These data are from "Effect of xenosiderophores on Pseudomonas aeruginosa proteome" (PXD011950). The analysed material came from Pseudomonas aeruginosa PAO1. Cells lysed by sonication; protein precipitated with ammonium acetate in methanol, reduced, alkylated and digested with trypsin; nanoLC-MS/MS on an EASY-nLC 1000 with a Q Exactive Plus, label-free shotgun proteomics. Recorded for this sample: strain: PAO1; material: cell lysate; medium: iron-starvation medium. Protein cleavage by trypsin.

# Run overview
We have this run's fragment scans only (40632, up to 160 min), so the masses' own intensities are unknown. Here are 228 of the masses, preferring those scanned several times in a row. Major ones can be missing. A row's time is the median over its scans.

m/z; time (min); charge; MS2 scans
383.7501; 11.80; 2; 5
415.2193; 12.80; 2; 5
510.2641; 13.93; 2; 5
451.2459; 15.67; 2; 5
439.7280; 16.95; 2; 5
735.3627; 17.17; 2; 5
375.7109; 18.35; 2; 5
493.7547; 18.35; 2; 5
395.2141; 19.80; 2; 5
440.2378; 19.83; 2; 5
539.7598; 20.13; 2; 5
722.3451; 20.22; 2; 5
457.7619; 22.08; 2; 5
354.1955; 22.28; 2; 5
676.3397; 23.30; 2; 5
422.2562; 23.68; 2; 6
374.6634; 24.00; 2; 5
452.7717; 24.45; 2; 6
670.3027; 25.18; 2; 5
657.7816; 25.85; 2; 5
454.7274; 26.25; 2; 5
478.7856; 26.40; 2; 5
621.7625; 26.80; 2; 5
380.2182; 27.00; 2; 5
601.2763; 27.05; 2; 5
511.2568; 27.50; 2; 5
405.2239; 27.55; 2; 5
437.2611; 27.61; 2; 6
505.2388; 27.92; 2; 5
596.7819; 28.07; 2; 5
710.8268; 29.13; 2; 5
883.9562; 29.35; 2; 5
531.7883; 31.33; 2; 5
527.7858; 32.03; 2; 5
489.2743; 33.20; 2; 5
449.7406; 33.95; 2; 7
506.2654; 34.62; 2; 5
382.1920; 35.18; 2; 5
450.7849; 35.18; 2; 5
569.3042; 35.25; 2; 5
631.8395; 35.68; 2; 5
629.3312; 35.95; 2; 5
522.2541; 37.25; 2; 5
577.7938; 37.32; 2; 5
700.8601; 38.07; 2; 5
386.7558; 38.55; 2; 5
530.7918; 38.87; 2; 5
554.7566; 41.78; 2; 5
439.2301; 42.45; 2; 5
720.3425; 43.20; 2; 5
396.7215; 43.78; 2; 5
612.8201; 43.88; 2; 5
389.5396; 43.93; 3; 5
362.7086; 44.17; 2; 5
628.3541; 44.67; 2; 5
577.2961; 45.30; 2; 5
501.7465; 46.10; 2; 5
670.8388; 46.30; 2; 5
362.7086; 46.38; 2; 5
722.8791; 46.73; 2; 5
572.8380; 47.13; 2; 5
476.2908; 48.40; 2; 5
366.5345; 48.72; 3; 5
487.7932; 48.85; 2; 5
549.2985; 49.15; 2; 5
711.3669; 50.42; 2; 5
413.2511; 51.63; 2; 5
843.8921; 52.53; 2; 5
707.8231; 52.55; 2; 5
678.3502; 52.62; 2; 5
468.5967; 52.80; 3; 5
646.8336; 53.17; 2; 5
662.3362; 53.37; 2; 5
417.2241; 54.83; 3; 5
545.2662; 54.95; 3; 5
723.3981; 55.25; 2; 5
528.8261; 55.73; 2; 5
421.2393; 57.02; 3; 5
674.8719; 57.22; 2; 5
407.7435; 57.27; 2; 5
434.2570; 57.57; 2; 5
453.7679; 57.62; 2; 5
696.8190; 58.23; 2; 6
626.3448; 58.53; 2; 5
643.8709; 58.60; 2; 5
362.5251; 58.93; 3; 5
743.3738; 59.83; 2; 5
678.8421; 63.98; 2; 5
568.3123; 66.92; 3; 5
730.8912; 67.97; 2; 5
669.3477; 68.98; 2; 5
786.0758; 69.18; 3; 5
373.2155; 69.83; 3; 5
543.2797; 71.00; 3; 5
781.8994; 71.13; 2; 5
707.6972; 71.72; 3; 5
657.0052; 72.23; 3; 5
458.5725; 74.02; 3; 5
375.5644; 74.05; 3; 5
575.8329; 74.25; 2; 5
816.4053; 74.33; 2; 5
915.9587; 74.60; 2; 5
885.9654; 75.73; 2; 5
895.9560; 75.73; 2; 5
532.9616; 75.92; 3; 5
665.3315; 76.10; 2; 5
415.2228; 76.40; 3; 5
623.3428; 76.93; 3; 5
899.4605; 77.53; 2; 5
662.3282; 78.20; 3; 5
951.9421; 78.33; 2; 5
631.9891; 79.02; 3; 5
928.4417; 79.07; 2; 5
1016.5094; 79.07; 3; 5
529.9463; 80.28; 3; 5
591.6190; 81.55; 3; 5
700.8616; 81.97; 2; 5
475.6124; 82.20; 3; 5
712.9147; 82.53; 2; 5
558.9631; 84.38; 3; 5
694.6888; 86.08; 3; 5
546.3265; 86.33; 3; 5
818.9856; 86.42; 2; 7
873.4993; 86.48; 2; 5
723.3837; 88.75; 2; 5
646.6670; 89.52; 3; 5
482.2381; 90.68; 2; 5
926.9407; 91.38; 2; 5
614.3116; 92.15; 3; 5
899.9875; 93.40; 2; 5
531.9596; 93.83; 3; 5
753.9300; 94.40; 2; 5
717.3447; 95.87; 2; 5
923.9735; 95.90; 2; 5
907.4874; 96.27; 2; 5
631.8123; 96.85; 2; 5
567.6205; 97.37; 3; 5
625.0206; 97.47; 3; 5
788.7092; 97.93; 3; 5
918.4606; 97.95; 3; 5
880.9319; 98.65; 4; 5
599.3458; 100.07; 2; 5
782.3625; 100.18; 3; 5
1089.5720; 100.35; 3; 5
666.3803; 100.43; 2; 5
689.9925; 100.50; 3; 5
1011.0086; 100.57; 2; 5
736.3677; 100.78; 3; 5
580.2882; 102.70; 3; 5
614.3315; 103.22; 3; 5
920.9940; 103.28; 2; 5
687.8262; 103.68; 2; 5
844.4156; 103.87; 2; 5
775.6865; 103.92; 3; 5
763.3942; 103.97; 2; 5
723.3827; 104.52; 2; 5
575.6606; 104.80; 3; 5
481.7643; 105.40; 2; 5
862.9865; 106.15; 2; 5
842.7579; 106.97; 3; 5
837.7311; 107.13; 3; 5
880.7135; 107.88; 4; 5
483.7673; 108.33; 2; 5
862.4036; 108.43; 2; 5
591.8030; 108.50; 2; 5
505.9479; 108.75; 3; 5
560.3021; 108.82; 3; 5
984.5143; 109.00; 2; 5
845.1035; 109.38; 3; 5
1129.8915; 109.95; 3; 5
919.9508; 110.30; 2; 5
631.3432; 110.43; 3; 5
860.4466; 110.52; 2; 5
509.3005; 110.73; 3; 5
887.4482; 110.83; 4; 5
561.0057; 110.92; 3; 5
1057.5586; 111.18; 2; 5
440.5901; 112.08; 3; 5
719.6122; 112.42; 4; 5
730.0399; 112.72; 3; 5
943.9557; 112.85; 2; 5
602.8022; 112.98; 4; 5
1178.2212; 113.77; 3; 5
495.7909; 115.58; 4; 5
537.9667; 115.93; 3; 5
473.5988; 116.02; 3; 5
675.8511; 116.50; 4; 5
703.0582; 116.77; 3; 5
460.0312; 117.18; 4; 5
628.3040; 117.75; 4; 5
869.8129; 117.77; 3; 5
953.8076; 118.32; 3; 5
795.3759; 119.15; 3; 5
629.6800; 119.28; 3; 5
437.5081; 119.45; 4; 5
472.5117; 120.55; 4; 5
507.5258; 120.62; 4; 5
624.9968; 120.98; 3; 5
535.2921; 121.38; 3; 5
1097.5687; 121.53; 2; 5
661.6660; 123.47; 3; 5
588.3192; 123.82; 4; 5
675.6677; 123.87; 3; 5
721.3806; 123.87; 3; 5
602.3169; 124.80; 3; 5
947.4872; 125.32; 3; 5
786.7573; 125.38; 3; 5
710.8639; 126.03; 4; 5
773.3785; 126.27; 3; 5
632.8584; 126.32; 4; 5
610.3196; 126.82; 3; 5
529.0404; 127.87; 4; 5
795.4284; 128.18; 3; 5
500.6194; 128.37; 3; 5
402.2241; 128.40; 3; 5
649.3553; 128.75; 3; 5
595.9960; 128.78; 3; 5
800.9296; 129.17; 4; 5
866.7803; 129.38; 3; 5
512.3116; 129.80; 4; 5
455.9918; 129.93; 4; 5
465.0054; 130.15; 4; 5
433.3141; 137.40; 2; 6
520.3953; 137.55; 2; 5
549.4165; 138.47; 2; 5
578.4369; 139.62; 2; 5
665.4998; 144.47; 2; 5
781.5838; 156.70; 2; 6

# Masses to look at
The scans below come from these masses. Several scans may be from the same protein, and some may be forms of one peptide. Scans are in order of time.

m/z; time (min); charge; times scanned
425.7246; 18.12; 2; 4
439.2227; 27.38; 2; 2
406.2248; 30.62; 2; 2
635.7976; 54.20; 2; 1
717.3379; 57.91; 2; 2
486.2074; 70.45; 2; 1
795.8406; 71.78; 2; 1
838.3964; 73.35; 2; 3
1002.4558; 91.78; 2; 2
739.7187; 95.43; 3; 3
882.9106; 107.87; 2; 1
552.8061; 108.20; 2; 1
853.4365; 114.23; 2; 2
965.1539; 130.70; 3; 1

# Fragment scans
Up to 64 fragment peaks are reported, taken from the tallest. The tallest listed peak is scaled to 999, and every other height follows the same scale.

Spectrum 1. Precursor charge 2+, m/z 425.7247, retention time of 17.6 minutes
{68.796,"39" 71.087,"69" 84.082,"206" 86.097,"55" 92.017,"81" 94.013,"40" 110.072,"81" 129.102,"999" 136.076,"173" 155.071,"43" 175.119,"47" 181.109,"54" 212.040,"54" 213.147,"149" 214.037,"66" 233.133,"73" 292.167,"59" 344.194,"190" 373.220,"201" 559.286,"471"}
Marked peaks:
mz,ion
175.119,y1 +R
373.220,y3 +PT
559.286,y5 +GE
344.194,y6 2+ +K
292.167,b2 +YK
84.082,K-NH3 immonium
136.076,Y immonium
Top hit: YKGEPTR - 95%

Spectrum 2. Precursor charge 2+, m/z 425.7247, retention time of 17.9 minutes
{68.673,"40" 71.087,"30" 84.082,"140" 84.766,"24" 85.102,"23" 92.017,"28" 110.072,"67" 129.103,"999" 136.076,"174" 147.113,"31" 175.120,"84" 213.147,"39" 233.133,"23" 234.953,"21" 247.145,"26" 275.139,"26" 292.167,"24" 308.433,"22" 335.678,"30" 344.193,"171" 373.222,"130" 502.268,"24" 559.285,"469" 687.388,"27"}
The same precursor as scan 1 and at about the same time. The peaks in common include scan 1's b2, y1, y3, y5 and y6 2+.
Marked peaks:
mz,ion
175.120,y1 +R
373.222,y3 +PT
502.268,y4 +E
559.285,y5 +G
687.388,y6 +K
344.193,y6 2+
292.167,b2 +YK
335.678,y6-NH3 2+
275.139,b2-NH3
84.082,K-NH3 immonium
136.076,Y immonium
Top hit: YKGEPTR - 99%

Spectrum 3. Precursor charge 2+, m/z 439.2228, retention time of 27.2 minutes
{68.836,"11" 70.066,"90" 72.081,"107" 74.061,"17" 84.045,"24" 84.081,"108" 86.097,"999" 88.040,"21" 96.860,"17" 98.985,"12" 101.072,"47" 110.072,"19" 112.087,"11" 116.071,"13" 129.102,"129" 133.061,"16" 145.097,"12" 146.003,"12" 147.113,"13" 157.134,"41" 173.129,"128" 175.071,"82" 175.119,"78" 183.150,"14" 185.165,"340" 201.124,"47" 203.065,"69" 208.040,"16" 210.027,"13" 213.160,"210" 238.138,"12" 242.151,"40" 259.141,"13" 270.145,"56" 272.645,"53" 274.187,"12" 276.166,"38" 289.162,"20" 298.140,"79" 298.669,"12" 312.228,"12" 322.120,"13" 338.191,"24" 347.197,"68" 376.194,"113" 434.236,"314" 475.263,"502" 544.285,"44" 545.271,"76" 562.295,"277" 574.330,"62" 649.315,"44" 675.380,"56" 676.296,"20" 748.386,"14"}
Marked peaks:
mz,ion
175.119,y1 +R
276.166,y2 +T
434.236,y4 +SA
562.295,y5 +Q
675.380,y6 +I
338.191,y6 2+
203.065,b2 +DS
259.141,y2-NH3
544.285,y5-H2O
545.271,y5-NH3
272.645,y5-H2O 2+
298.140,b3-H2O
88.040,a1
175.071,a2
173.129,SI-CO internal
201.124,SI internal
242.151,IQ internal
74.061,T immonium
84.045,Q-NH3 immonium
86.097,L/I immonium
101.072,Q immonium
112.087,R-NH3 immonium
Top hit: DSIQSATR - 99%

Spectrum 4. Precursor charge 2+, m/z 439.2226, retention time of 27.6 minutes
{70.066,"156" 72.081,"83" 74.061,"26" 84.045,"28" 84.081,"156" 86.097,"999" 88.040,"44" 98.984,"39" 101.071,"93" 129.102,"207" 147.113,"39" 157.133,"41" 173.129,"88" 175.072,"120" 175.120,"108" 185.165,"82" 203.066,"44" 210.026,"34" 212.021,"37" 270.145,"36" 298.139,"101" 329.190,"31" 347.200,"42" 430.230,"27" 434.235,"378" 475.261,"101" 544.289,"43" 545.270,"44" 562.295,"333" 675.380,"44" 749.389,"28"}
The same precursor as scan 3 and at about the same time. The peaks in common include scan 3's b2, y1, y4, y5 and y6.
Marked peaks:
mz,ion
175.120,y1 +R
347.200,y3 +AT
434.235,y4 +S
562.295,y5 +Q
675.380,y6 +I
203.066,b2 +DS
329.190,y3-H2O
544.289,y5-H2O
545.270,y5-NH3
298.139,b3-H2O
88.040,a1
175.072,a2
74.061,T immonium
84.045,Q-NH3 immonium
86.097,L/I immonium
101.071,Q immonium
Top hit: DSIQSATR - 99%

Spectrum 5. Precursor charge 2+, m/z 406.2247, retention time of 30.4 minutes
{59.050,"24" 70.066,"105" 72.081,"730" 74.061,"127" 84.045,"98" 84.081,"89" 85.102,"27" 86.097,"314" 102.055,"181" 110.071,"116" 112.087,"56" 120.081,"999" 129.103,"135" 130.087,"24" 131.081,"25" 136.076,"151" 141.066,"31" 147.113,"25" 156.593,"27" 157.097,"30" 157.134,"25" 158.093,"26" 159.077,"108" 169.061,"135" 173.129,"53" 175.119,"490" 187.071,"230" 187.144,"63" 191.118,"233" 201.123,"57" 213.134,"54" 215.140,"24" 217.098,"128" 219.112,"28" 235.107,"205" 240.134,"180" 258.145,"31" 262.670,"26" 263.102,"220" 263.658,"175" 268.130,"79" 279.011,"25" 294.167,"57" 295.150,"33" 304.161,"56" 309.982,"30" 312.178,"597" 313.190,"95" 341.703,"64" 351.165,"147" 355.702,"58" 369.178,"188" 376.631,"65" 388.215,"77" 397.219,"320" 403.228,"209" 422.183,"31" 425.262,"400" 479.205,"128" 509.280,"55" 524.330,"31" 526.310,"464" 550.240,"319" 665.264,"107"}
Marked peaks:
mz,ion
175.119,y1 +R
312.178,y2 +H
425.262,y3 +I
526.310,y4 +T
263.658,y4 2+
313.190,y5 2+ +V
341.703,y6 2+ +G
187.071,b2 +EG
158.093,y1-NH3
294.167,y2-H2O
295.150,y2-NH3
509.280,y4-NH3
169.061,b2-H2O
268.130,b3-H2O
369.178,b4-H2O
102.055,a1
159.077,a2
258.145,a3
397.219,prec-H2O 2+
129.103,GV-CO internal
157.097,GV internal
173.129,VT-CO internal
187.144,TI-CO internal
201.123,VT internal
215.140,TI internal
72.081,V immonium
74.061,T immonium
84.045,E-H2O immonium
86.097,L/I immonium
110.071,H immonium
112.087,R-NH3 immonium
Top hit: EGVTIHR - 99%
Likely interfering peptide: FDAGSC(cam)R (2+), giving b2 263.102, y3 422.183, y4 479.205, y5 550.240, y6 665.264

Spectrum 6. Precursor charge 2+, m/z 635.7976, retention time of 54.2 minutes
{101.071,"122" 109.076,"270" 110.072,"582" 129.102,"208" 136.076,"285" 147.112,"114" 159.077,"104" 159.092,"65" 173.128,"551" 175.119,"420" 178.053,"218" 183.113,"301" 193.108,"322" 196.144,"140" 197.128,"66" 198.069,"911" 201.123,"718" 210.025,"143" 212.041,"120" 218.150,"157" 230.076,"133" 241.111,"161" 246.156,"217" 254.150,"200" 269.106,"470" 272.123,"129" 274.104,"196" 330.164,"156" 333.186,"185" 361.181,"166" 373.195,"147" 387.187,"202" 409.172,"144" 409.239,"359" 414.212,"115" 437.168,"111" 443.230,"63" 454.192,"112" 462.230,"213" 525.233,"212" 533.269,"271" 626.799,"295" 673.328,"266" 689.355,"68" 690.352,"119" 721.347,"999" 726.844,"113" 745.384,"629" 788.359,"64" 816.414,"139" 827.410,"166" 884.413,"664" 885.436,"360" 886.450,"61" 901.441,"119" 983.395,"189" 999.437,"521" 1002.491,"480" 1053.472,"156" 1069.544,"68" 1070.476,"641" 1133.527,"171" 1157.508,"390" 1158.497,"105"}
Marked peaks:
mz,ion
175.119,y1 +R
361.181,y3 +GE
462.230,y4 +T
533.269,y5 +A
721.347,y7 +ST
884.413,y8 +Y
999.437,y9 +D
1070.476,y10 +A
1157.508,y11 +S
201.123,b2 +LS
387.187,b4 +AD
183.113,b2-H2O
254.150,b3-H2O
173.128,a2
626.799,prec-H2O 2+
159.077,SA internal
274.104,SAD internal
437.168,SADY internal
136.076,Y immonium
Top hit: LSADYSTATGER - 99%

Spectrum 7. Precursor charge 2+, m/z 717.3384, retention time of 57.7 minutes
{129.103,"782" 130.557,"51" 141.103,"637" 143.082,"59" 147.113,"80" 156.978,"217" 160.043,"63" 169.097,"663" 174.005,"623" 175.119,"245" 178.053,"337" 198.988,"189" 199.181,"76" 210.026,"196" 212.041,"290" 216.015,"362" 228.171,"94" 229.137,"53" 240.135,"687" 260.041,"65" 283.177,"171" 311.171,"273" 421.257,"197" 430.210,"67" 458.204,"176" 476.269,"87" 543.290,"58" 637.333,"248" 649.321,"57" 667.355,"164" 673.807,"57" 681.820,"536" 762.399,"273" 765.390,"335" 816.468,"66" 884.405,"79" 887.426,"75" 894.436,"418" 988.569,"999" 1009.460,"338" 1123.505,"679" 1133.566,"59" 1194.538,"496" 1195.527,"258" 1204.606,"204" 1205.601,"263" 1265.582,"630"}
Marked peaks:
mz,ion
175.119,y1 +R
421.257,y3 +FV
637.333,y5 +SE
765.390,y6 +Q
894.436,y7 +E
1009.460,y8 +D
1123.505,y9 +N
1194.538,y10 +A
1265.582,y11 +A
681.820,y12 2+ +P
169.097,b2 +AP
240.135,b3 +A
311.171,b4 +A
141.103,a2
283.177,a4
143.082,AA internal
Top hit: APAANDEQSEFVR - 99%

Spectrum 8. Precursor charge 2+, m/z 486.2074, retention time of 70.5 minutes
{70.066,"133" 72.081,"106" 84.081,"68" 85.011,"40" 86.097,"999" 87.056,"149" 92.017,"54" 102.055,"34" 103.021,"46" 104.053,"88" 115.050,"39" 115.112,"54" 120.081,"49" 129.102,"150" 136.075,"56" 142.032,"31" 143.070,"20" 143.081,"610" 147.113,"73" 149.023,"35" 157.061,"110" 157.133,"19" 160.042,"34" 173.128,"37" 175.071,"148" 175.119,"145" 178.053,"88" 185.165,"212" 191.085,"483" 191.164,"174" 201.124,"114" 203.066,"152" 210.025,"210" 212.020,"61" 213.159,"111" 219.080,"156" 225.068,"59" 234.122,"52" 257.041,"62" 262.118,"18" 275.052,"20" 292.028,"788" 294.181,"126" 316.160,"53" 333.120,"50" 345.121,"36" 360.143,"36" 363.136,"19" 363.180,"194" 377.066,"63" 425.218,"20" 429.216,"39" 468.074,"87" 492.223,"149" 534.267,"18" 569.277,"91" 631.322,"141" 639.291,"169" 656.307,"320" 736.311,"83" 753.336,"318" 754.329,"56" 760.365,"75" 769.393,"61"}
Marked peaks:
mz,ion
175.119,y1 +R
363.180,y3 +GM
492.223,y4 +E
639.291,y5 +F
753.336,y6 +N
219.080,b2 +SM
333.120,b3 +N
736.311,y6-NH3
191.085,a2
87.056,N immonium
102.055,E immonium
104.053,M immonium
120.081,F immonium
Top hit: SMNFEGMR - 99%

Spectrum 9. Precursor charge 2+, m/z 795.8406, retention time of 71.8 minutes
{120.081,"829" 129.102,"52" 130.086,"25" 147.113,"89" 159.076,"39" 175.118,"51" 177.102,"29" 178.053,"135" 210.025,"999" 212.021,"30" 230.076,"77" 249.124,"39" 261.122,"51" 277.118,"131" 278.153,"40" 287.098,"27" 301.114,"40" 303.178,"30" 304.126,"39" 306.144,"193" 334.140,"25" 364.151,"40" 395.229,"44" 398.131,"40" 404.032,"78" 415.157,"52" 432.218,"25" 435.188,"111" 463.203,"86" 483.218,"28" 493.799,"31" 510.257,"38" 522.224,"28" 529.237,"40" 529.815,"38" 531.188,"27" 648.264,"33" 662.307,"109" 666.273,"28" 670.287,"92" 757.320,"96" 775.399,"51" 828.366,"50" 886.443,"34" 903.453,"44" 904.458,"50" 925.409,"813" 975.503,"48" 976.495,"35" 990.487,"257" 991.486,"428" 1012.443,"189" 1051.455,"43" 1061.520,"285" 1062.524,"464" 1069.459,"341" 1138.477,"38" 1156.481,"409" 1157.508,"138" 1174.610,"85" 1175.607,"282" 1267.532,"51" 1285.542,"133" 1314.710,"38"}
Marked peaks:
mz,ion
147.113,y1 +K
395.229,y3 +TF
510.257,y4 +D
670.287,y5 +C(cam)
757.320,y6 +S
925.409,y8 +PA
463.203,y8 2+
1012.443,y9 +S
1069.459,y10 +G
1285.542,y12 +ES
159.076,b2 +TG
306.144,b3 +F
435.188,b4 +E
522.224,b5 +S
666.273,b7 +GS
129.102,y1-H2O
130.086,y1-NH3
1051.455,y10-H2O
1138.477,y11-H2O
1267.532,y12-H2O
648.264,b7-H2O
278.153,a3
249.124,TF internal
277.118,FE internal
334.140,GFE internal
364.151,FES internal
531.188,PASC(cam)D internal
120.081,F immonium
Top hit: TGFESGSPASC(cam)DTFK - 99%
Likely interfering peptide: GGDGQLASQITEEGAR (2+), giving y1 175.118, b3 230.076, b4 287.098, y3 303.178, b5 415.157, y4 432.218, y6 662.307, y7 775.399, y8 903.453, y9 990.487, y10 1061.520, y11 1174.610

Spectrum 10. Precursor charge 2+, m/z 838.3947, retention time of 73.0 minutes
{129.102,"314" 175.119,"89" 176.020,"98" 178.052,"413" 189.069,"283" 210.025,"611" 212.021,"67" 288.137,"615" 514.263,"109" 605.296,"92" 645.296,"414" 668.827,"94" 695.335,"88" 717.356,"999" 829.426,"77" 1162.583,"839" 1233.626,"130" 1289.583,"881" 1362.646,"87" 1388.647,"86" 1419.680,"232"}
Marked peaks:
mz,ion
175.119,y1 +R
605.296,y6
1289.583,y12
645.296,y12 2+
1388.647,y13 +V
189.069,b2 +GM
288.137,b3 +V
Top hit: GMVVPDSFTHGSSAQR - 90%

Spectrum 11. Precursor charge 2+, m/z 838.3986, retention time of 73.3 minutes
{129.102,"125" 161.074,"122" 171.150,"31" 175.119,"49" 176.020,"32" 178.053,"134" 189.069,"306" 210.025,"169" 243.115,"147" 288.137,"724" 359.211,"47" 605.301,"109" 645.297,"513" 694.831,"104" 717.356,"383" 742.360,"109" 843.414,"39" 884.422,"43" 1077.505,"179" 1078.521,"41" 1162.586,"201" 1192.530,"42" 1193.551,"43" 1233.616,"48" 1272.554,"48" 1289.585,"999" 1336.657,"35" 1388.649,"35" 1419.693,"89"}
Same precursor as scan 10 and at about the same time. Recurring here: that scan's b2, b3, y1, y6, y12, y12 2+ and y13.
Marked peaks:
mz,ion
175.119,y1 +R
605.301,y6
742.360,y7 +H
843.414,y8 +T
1077.505,y10 +SF
1192.530,y11 +D
1289.585,y12 +P
645.297,y12 2+
1388.649,y13 +V
694.831,y13 2+
189.069,b2 +GM
288.137,b3 +V
1272.554,y12-NH3
161.074,a2
Top hit: GMVVPDSFTHGSSAQR - 99%

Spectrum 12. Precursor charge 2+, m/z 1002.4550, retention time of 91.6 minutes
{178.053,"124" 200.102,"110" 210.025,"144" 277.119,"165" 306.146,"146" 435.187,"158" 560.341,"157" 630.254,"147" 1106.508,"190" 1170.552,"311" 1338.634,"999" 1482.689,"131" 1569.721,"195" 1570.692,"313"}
Relative to scan 9, the neutral mass is about 413.23 Da heavier. Shared peaks include scan 9's b3 and b4. Shifted by that mass: scan 9's y1 to 560.341 (y5 here), y6 to 1170.552 (y10 here), y8 to 1338.634 (y12 here), y10 to 1482.689 (y14 here).
Marked peaks:
mz,ion
560.341,y5
1170.552,y10
1338.634,y12 +PA
1482.689,y14 +GS
1569.721,y15 +S
306.146,b3 +TGF
435.187,b4 +E
200.102,AQ internal
277.119,FE internal
Top hit: TGFESGSPASC(cam)DTFKAQTL - 90%

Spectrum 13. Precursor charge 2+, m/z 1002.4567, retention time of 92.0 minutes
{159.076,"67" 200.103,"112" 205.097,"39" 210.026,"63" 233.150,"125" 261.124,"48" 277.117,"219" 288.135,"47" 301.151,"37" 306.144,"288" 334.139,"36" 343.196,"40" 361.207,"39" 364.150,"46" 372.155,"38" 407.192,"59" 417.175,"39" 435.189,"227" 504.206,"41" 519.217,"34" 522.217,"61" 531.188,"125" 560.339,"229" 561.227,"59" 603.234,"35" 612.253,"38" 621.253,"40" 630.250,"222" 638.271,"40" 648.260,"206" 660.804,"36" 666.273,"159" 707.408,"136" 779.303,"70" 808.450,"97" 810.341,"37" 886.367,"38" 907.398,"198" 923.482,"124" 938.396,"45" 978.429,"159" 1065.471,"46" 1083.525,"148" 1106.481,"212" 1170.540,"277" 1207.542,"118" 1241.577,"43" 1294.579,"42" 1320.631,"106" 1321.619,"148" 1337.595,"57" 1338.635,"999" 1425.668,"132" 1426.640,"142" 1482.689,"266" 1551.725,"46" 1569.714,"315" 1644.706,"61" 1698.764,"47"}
The same precursor as scan 12 and at about the same time. Recurring here: scan 12's b3, b4, y5, y10, y12, y14 and y15.
Marked peaks:
mz,ion
233.150,y2 +TL
361.207,y3 +Q
560.339,y5 +KA
707.408,y6 +F
808.450,y7 +T
923.482,y8 +D
1170.540,y10 +SC(cam)
1241.577,y11 +A
1338.635,y12 +P
1425.668,y13 +S
1482.689,y14 +G
1569.714,y15 +S
1698.764,y16 +E
159.076,b2 +TG
306.144,b3 +F
435.189,b4 +E
522.217,b5 +S
666.273,b7 +GS
343.196,y3-H2O
1320.631,y12-H2O
1321.619,y12-NH3
1551.725,y15-H2O
288.135,b3-H2O
417.175,b4-H2O
504.206,b5-H2O
561.227,b6-H2O
648.260,b7-H2O
407.192,a4
200.103,AQ internal
205.097,GF internal
277.117,FE internal
301.151,AQT internal
334.139,GFE internal
364.150,FES internal
531.188,PASC(cam)D internal
Top hit: TGFESGSPASC(cam)DTFKAQTL - 99%

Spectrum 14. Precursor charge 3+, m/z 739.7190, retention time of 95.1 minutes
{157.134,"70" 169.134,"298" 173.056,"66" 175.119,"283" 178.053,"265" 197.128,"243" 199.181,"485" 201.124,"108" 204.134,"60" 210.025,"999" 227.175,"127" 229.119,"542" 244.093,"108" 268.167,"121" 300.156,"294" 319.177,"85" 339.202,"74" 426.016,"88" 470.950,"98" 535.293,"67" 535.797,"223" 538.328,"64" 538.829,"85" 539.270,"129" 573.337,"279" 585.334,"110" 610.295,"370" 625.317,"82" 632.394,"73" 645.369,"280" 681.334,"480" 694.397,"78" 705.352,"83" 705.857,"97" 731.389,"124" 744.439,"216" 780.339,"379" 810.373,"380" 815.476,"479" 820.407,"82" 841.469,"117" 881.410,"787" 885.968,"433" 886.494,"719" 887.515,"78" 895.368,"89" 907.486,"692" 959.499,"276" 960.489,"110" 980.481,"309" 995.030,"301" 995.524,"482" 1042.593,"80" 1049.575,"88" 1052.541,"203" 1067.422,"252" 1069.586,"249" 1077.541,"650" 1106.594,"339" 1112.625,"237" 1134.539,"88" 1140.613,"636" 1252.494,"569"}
Marked peaks:
mz,ion
175.119,y1 +R
610.295,y5
681.334,y6 +A
810.373,y7 +E
881.410,y8 +A
980.481,y9 +V
1077.541,y10 +P
539.270,y10 2+
885.968,y17 2+
959.499,y18 2+ +F
995.030,y19 2+ +A
1052.541,y20 2+ +D
229.119,b2 +ID
300.156,b3 +A
731.389,b7
1069.586,b10 +PLQ
535.293,b10 2+
1140.613,b11 +A
201.124,a2
1112.625,a11
169.134,PV-CO internal
197.128,PV internal
268.167,APV internal
339.202,PLQ internal
995.524,y19 2+ 13C
Top hit: IDAFGARPLQAPVAEAGQSYR - 99%

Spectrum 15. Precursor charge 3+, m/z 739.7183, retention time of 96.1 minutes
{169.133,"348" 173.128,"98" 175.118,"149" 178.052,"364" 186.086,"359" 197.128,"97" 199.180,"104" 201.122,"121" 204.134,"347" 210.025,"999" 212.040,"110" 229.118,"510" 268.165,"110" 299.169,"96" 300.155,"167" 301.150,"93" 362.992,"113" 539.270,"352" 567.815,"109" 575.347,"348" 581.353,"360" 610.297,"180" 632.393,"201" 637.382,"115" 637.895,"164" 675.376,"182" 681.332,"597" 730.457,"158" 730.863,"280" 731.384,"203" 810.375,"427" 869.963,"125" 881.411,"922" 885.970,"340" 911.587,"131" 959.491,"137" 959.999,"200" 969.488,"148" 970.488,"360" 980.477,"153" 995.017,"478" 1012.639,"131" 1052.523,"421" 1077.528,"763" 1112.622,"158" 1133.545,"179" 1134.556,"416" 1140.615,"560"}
The same precursor as scan 14. The peaks in common include scan 14's y8, y9, y10, y10 2+, y17 2+, y18 2+, y19 2+ and y20 2+.
Marked peaks:
mz,ion
175.118,y1 +R
610.297,y5
681.332,y6 +A
810.375,y7 +E
881.411,y8 +A
980.477,y9 +V
1077.528,y10 +P
539.270,y10 2+
885.970,y17 2+
959.491,y18 2+ +F
995.017,y19 2+ +A
1052.523,y20 2+ +D
229.118,b2 +ID
300.155,b3 +A
731.384,b7
1140.615,b11
201.122,a2
1112.622,a11
169.133,PV-CO internal
186.086,GQ internal
197.128,PV internal
268.165,APV internal
959.999,y18 2+ 13C
Top hit: IDAFGARPLQAPVAEAGQSYR - 99%

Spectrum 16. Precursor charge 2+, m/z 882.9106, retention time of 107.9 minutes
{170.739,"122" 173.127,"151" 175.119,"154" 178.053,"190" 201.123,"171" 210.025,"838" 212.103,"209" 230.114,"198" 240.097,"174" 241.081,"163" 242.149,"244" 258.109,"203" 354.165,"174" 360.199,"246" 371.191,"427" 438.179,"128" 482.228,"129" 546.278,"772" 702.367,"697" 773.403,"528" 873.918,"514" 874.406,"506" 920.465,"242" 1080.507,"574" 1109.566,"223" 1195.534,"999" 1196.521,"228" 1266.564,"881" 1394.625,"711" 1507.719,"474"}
Marked peaks:
mz,ion
175.119,y1 +R
360.199,y3 +AN
546.278,y4 +W
702.367,y6 +GV
773.403,y7 +A
920.465,y8 +F
1080.507,y9 +C(cam)
1195.534,y10 +D
1266.564,y11 +A
1394.625,y12 +Q
1507.719,y13 +L
258.109,b2 +QE
371.191,b3 +L
240.097,b2-H2O
241.081,b2-NH3
354.165,b3-NH3
482.228,b4-NH3
230.114,a2
874.406,prec-NH3 2+
242.149,LQ internal
Top hit: QELQADC(cam)FAGVWANR - 99%

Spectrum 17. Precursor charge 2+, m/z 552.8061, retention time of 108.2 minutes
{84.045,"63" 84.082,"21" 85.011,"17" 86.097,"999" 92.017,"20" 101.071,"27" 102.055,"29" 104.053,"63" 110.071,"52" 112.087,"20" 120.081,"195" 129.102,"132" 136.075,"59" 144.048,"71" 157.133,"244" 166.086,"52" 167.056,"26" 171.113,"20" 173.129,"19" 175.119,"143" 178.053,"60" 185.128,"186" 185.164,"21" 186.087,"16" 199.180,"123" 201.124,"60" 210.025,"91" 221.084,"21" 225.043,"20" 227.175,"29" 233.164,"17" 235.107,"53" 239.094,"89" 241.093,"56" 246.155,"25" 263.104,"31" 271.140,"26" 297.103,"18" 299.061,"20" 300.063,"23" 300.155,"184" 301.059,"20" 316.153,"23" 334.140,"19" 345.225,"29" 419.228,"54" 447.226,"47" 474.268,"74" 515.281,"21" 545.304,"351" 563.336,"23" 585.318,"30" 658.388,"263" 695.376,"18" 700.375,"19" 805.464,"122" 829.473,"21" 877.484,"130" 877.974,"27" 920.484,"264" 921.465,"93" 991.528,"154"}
Marked peaks:
mz,ion
175.119,y1 +R
246.155,y2 +A
345.225,y3 +V
474.268,y4 +E
545.304,y5 +A
658.388,y6 +L
805.464,y7 +F
920.484,y8 +D
991.528,y9 +A
185.128,b2 +LA
300.155,b3 +D
447.226,b4 +F
157.133,a2
419.228,a4
171.113,VA internal
235.107,DF-CO internal
263.104,DF internal
334.140,ADF internal
84.045,E-H2O immonium
86.097,L/I immonium
102.055,E immonium
112.087,R-NH3 immonium
120.081,F immonium
Top hit: LADFLAEVAR - 99%

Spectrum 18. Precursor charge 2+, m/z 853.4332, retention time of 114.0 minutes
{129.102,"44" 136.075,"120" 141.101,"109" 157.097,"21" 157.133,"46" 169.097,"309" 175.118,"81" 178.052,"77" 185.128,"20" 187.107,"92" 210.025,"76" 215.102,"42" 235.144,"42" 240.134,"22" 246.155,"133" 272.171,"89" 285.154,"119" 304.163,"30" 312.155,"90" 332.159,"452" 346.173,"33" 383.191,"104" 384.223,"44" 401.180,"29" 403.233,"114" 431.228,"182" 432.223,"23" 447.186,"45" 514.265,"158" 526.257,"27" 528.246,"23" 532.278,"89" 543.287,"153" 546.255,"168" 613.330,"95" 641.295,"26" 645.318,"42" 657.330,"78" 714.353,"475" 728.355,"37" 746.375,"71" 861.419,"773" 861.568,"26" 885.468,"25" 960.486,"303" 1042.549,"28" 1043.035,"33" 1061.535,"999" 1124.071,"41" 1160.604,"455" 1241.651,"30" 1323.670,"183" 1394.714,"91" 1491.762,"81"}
Marked peaks:
mz,ion
175.118,y1 +R
246.155,y2 +A
543.287,y5 +PAE
657.330,y6 +N
714.353,y7 +G
861.419,y8 +F
960.486,y9 +V
1061.535,y10 +T
1160.604,y11 +V
1323.670,y12 +Y
1394.714,y13 +A
1491.762,y14 +P
215.102,b2 +DV
312.155,b3 +P
383.191,b4 +A
546.255,b5 +Y
645.318,b6 +V
746.375,b7 +T
526.257,y5-NH3
528.246,b5-H2O
728.355,b7-H2O
187.107,a2
141.101,PA-CO internal
169.097,PA internal
304.163,VFG internal
332.159,PAY internal
431.228,VPAY internal
532.278,PAYVT internal
136.075,Y immonium
Top hit: DVPAYVTVFGNPAEAR - 99%

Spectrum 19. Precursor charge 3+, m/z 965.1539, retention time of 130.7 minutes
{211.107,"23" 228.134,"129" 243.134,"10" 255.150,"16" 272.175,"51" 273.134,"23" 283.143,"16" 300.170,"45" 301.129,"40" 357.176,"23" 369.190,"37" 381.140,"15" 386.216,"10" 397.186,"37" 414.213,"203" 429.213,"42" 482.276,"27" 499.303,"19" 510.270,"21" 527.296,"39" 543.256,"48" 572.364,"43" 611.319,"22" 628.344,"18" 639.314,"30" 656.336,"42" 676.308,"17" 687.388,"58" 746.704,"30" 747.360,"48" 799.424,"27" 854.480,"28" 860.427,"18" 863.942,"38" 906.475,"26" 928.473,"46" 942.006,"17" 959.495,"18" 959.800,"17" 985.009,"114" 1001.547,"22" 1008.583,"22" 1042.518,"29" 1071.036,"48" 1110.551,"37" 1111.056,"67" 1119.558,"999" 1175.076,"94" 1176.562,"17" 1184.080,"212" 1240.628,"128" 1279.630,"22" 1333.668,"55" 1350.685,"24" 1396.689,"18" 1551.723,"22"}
Marked peaks:
mz,ion
572.364,y4
687.388,y5 +D
799.424,y15 2+
863.942,y16 2+ +E
928.473,y17 2+ +E
985.009,y18 2+ +I
1042.518,y19 2+ +D
1071.036,y20 2+ +G
1119.558,y21 2+ +P
1184.080,y22 2+ +E
1240.628,y23 2+ +L
1333.668,y24 2+ +W
228.134,b2 +LN
414.213,b3 +W
527.296,b4 +L
656.336,b5 +E
1396.689,y13-NH3
1110.551,y21-H2O 2+
1111.056,y21-NH3 2+
1175.076,y22-H2O 2+
211.107,b2-NH3
397.186,b3-NH3
510.270,b4-NH3
639.314,b5-NH3
386.216,a3
499.303,a4
628.344,a5
243.134,LE internal
272.175,WL-CO internal
273.134,NW-CO internal
300.170,WL internal
301.129,NW internal
357.176,AIGD internal
429.213,WLE internal
543.256,NWLE internal
Top hit: LNWLEPGDIEEALNAANAIGDDRLQR - 90%

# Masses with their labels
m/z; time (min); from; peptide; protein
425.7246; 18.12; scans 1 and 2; YKGEPTR; lpxA
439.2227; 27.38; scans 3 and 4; DSIQSATR; lpxA
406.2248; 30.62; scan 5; EGVTIHR; lpxA
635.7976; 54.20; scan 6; LSADYSTATGER; foxR
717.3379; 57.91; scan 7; APAANDEQSEFVR; Neutral zinc metallopeptidase (Q9HV81)
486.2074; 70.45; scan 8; SMNFEGMR; lpxA
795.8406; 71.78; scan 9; TGFESGSPASC(cam)DTFK; Neutral zinc metallopeptidase (Q9HV81)
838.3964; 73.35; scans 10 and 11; GMVVPDSFTHGSSAQR; Neutral zinc metallopeptidase (Q9HV81)
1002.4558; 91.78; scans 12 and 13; TGFESGSPASC(cam)DTFKAQTL; Neutral zinc metallopeptidase (Q9HV81)
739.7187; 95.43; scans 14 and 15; IDAFGARPLQAPVAEAGQSYR; foxR
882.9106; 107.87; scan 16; QELQADC(cam)FAGVWANR; Neutral zinc metallopeptidase (Q9HV81)
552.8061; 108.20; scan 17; LADFLAEVAR; foxR
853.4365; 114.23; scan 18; DVPAYVTVFGNPAEAR; lpxA
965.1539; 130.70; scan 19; LNWLEPGDIEEALNAANAIGDDRLQR; Neutral zinc metallopeptidase (Q9HV81)

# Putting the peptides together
- Scans 1, 2, 3, 4, 5, 8 and 18: 5 peptides of Acyl-[acyl-carrier-protein]--UDP-N-acetylglucosamine O-acyltransferase (lpxA, Q9X6P4). These scans cover residues 73-79, 90-96, 176-199 and 247-254 of its 258 residues.
- Scans 6, 14, 15 and 17: 3 peptides of Anti-sigma factor FoxR (foxR, Q9I115). These scans cover residues 114-125, 214-234 and 265-274 of its 328 residues.
- Scans 7, 9, 10, 11, 12, 13, 16 and 19: 6 peptides of Neutral zinc metallopeptidase (PA4717, Q9HV81). These scans cover residues 79-91, 210-224, 229-254, 258-273 and 279-297 of its 297 residues.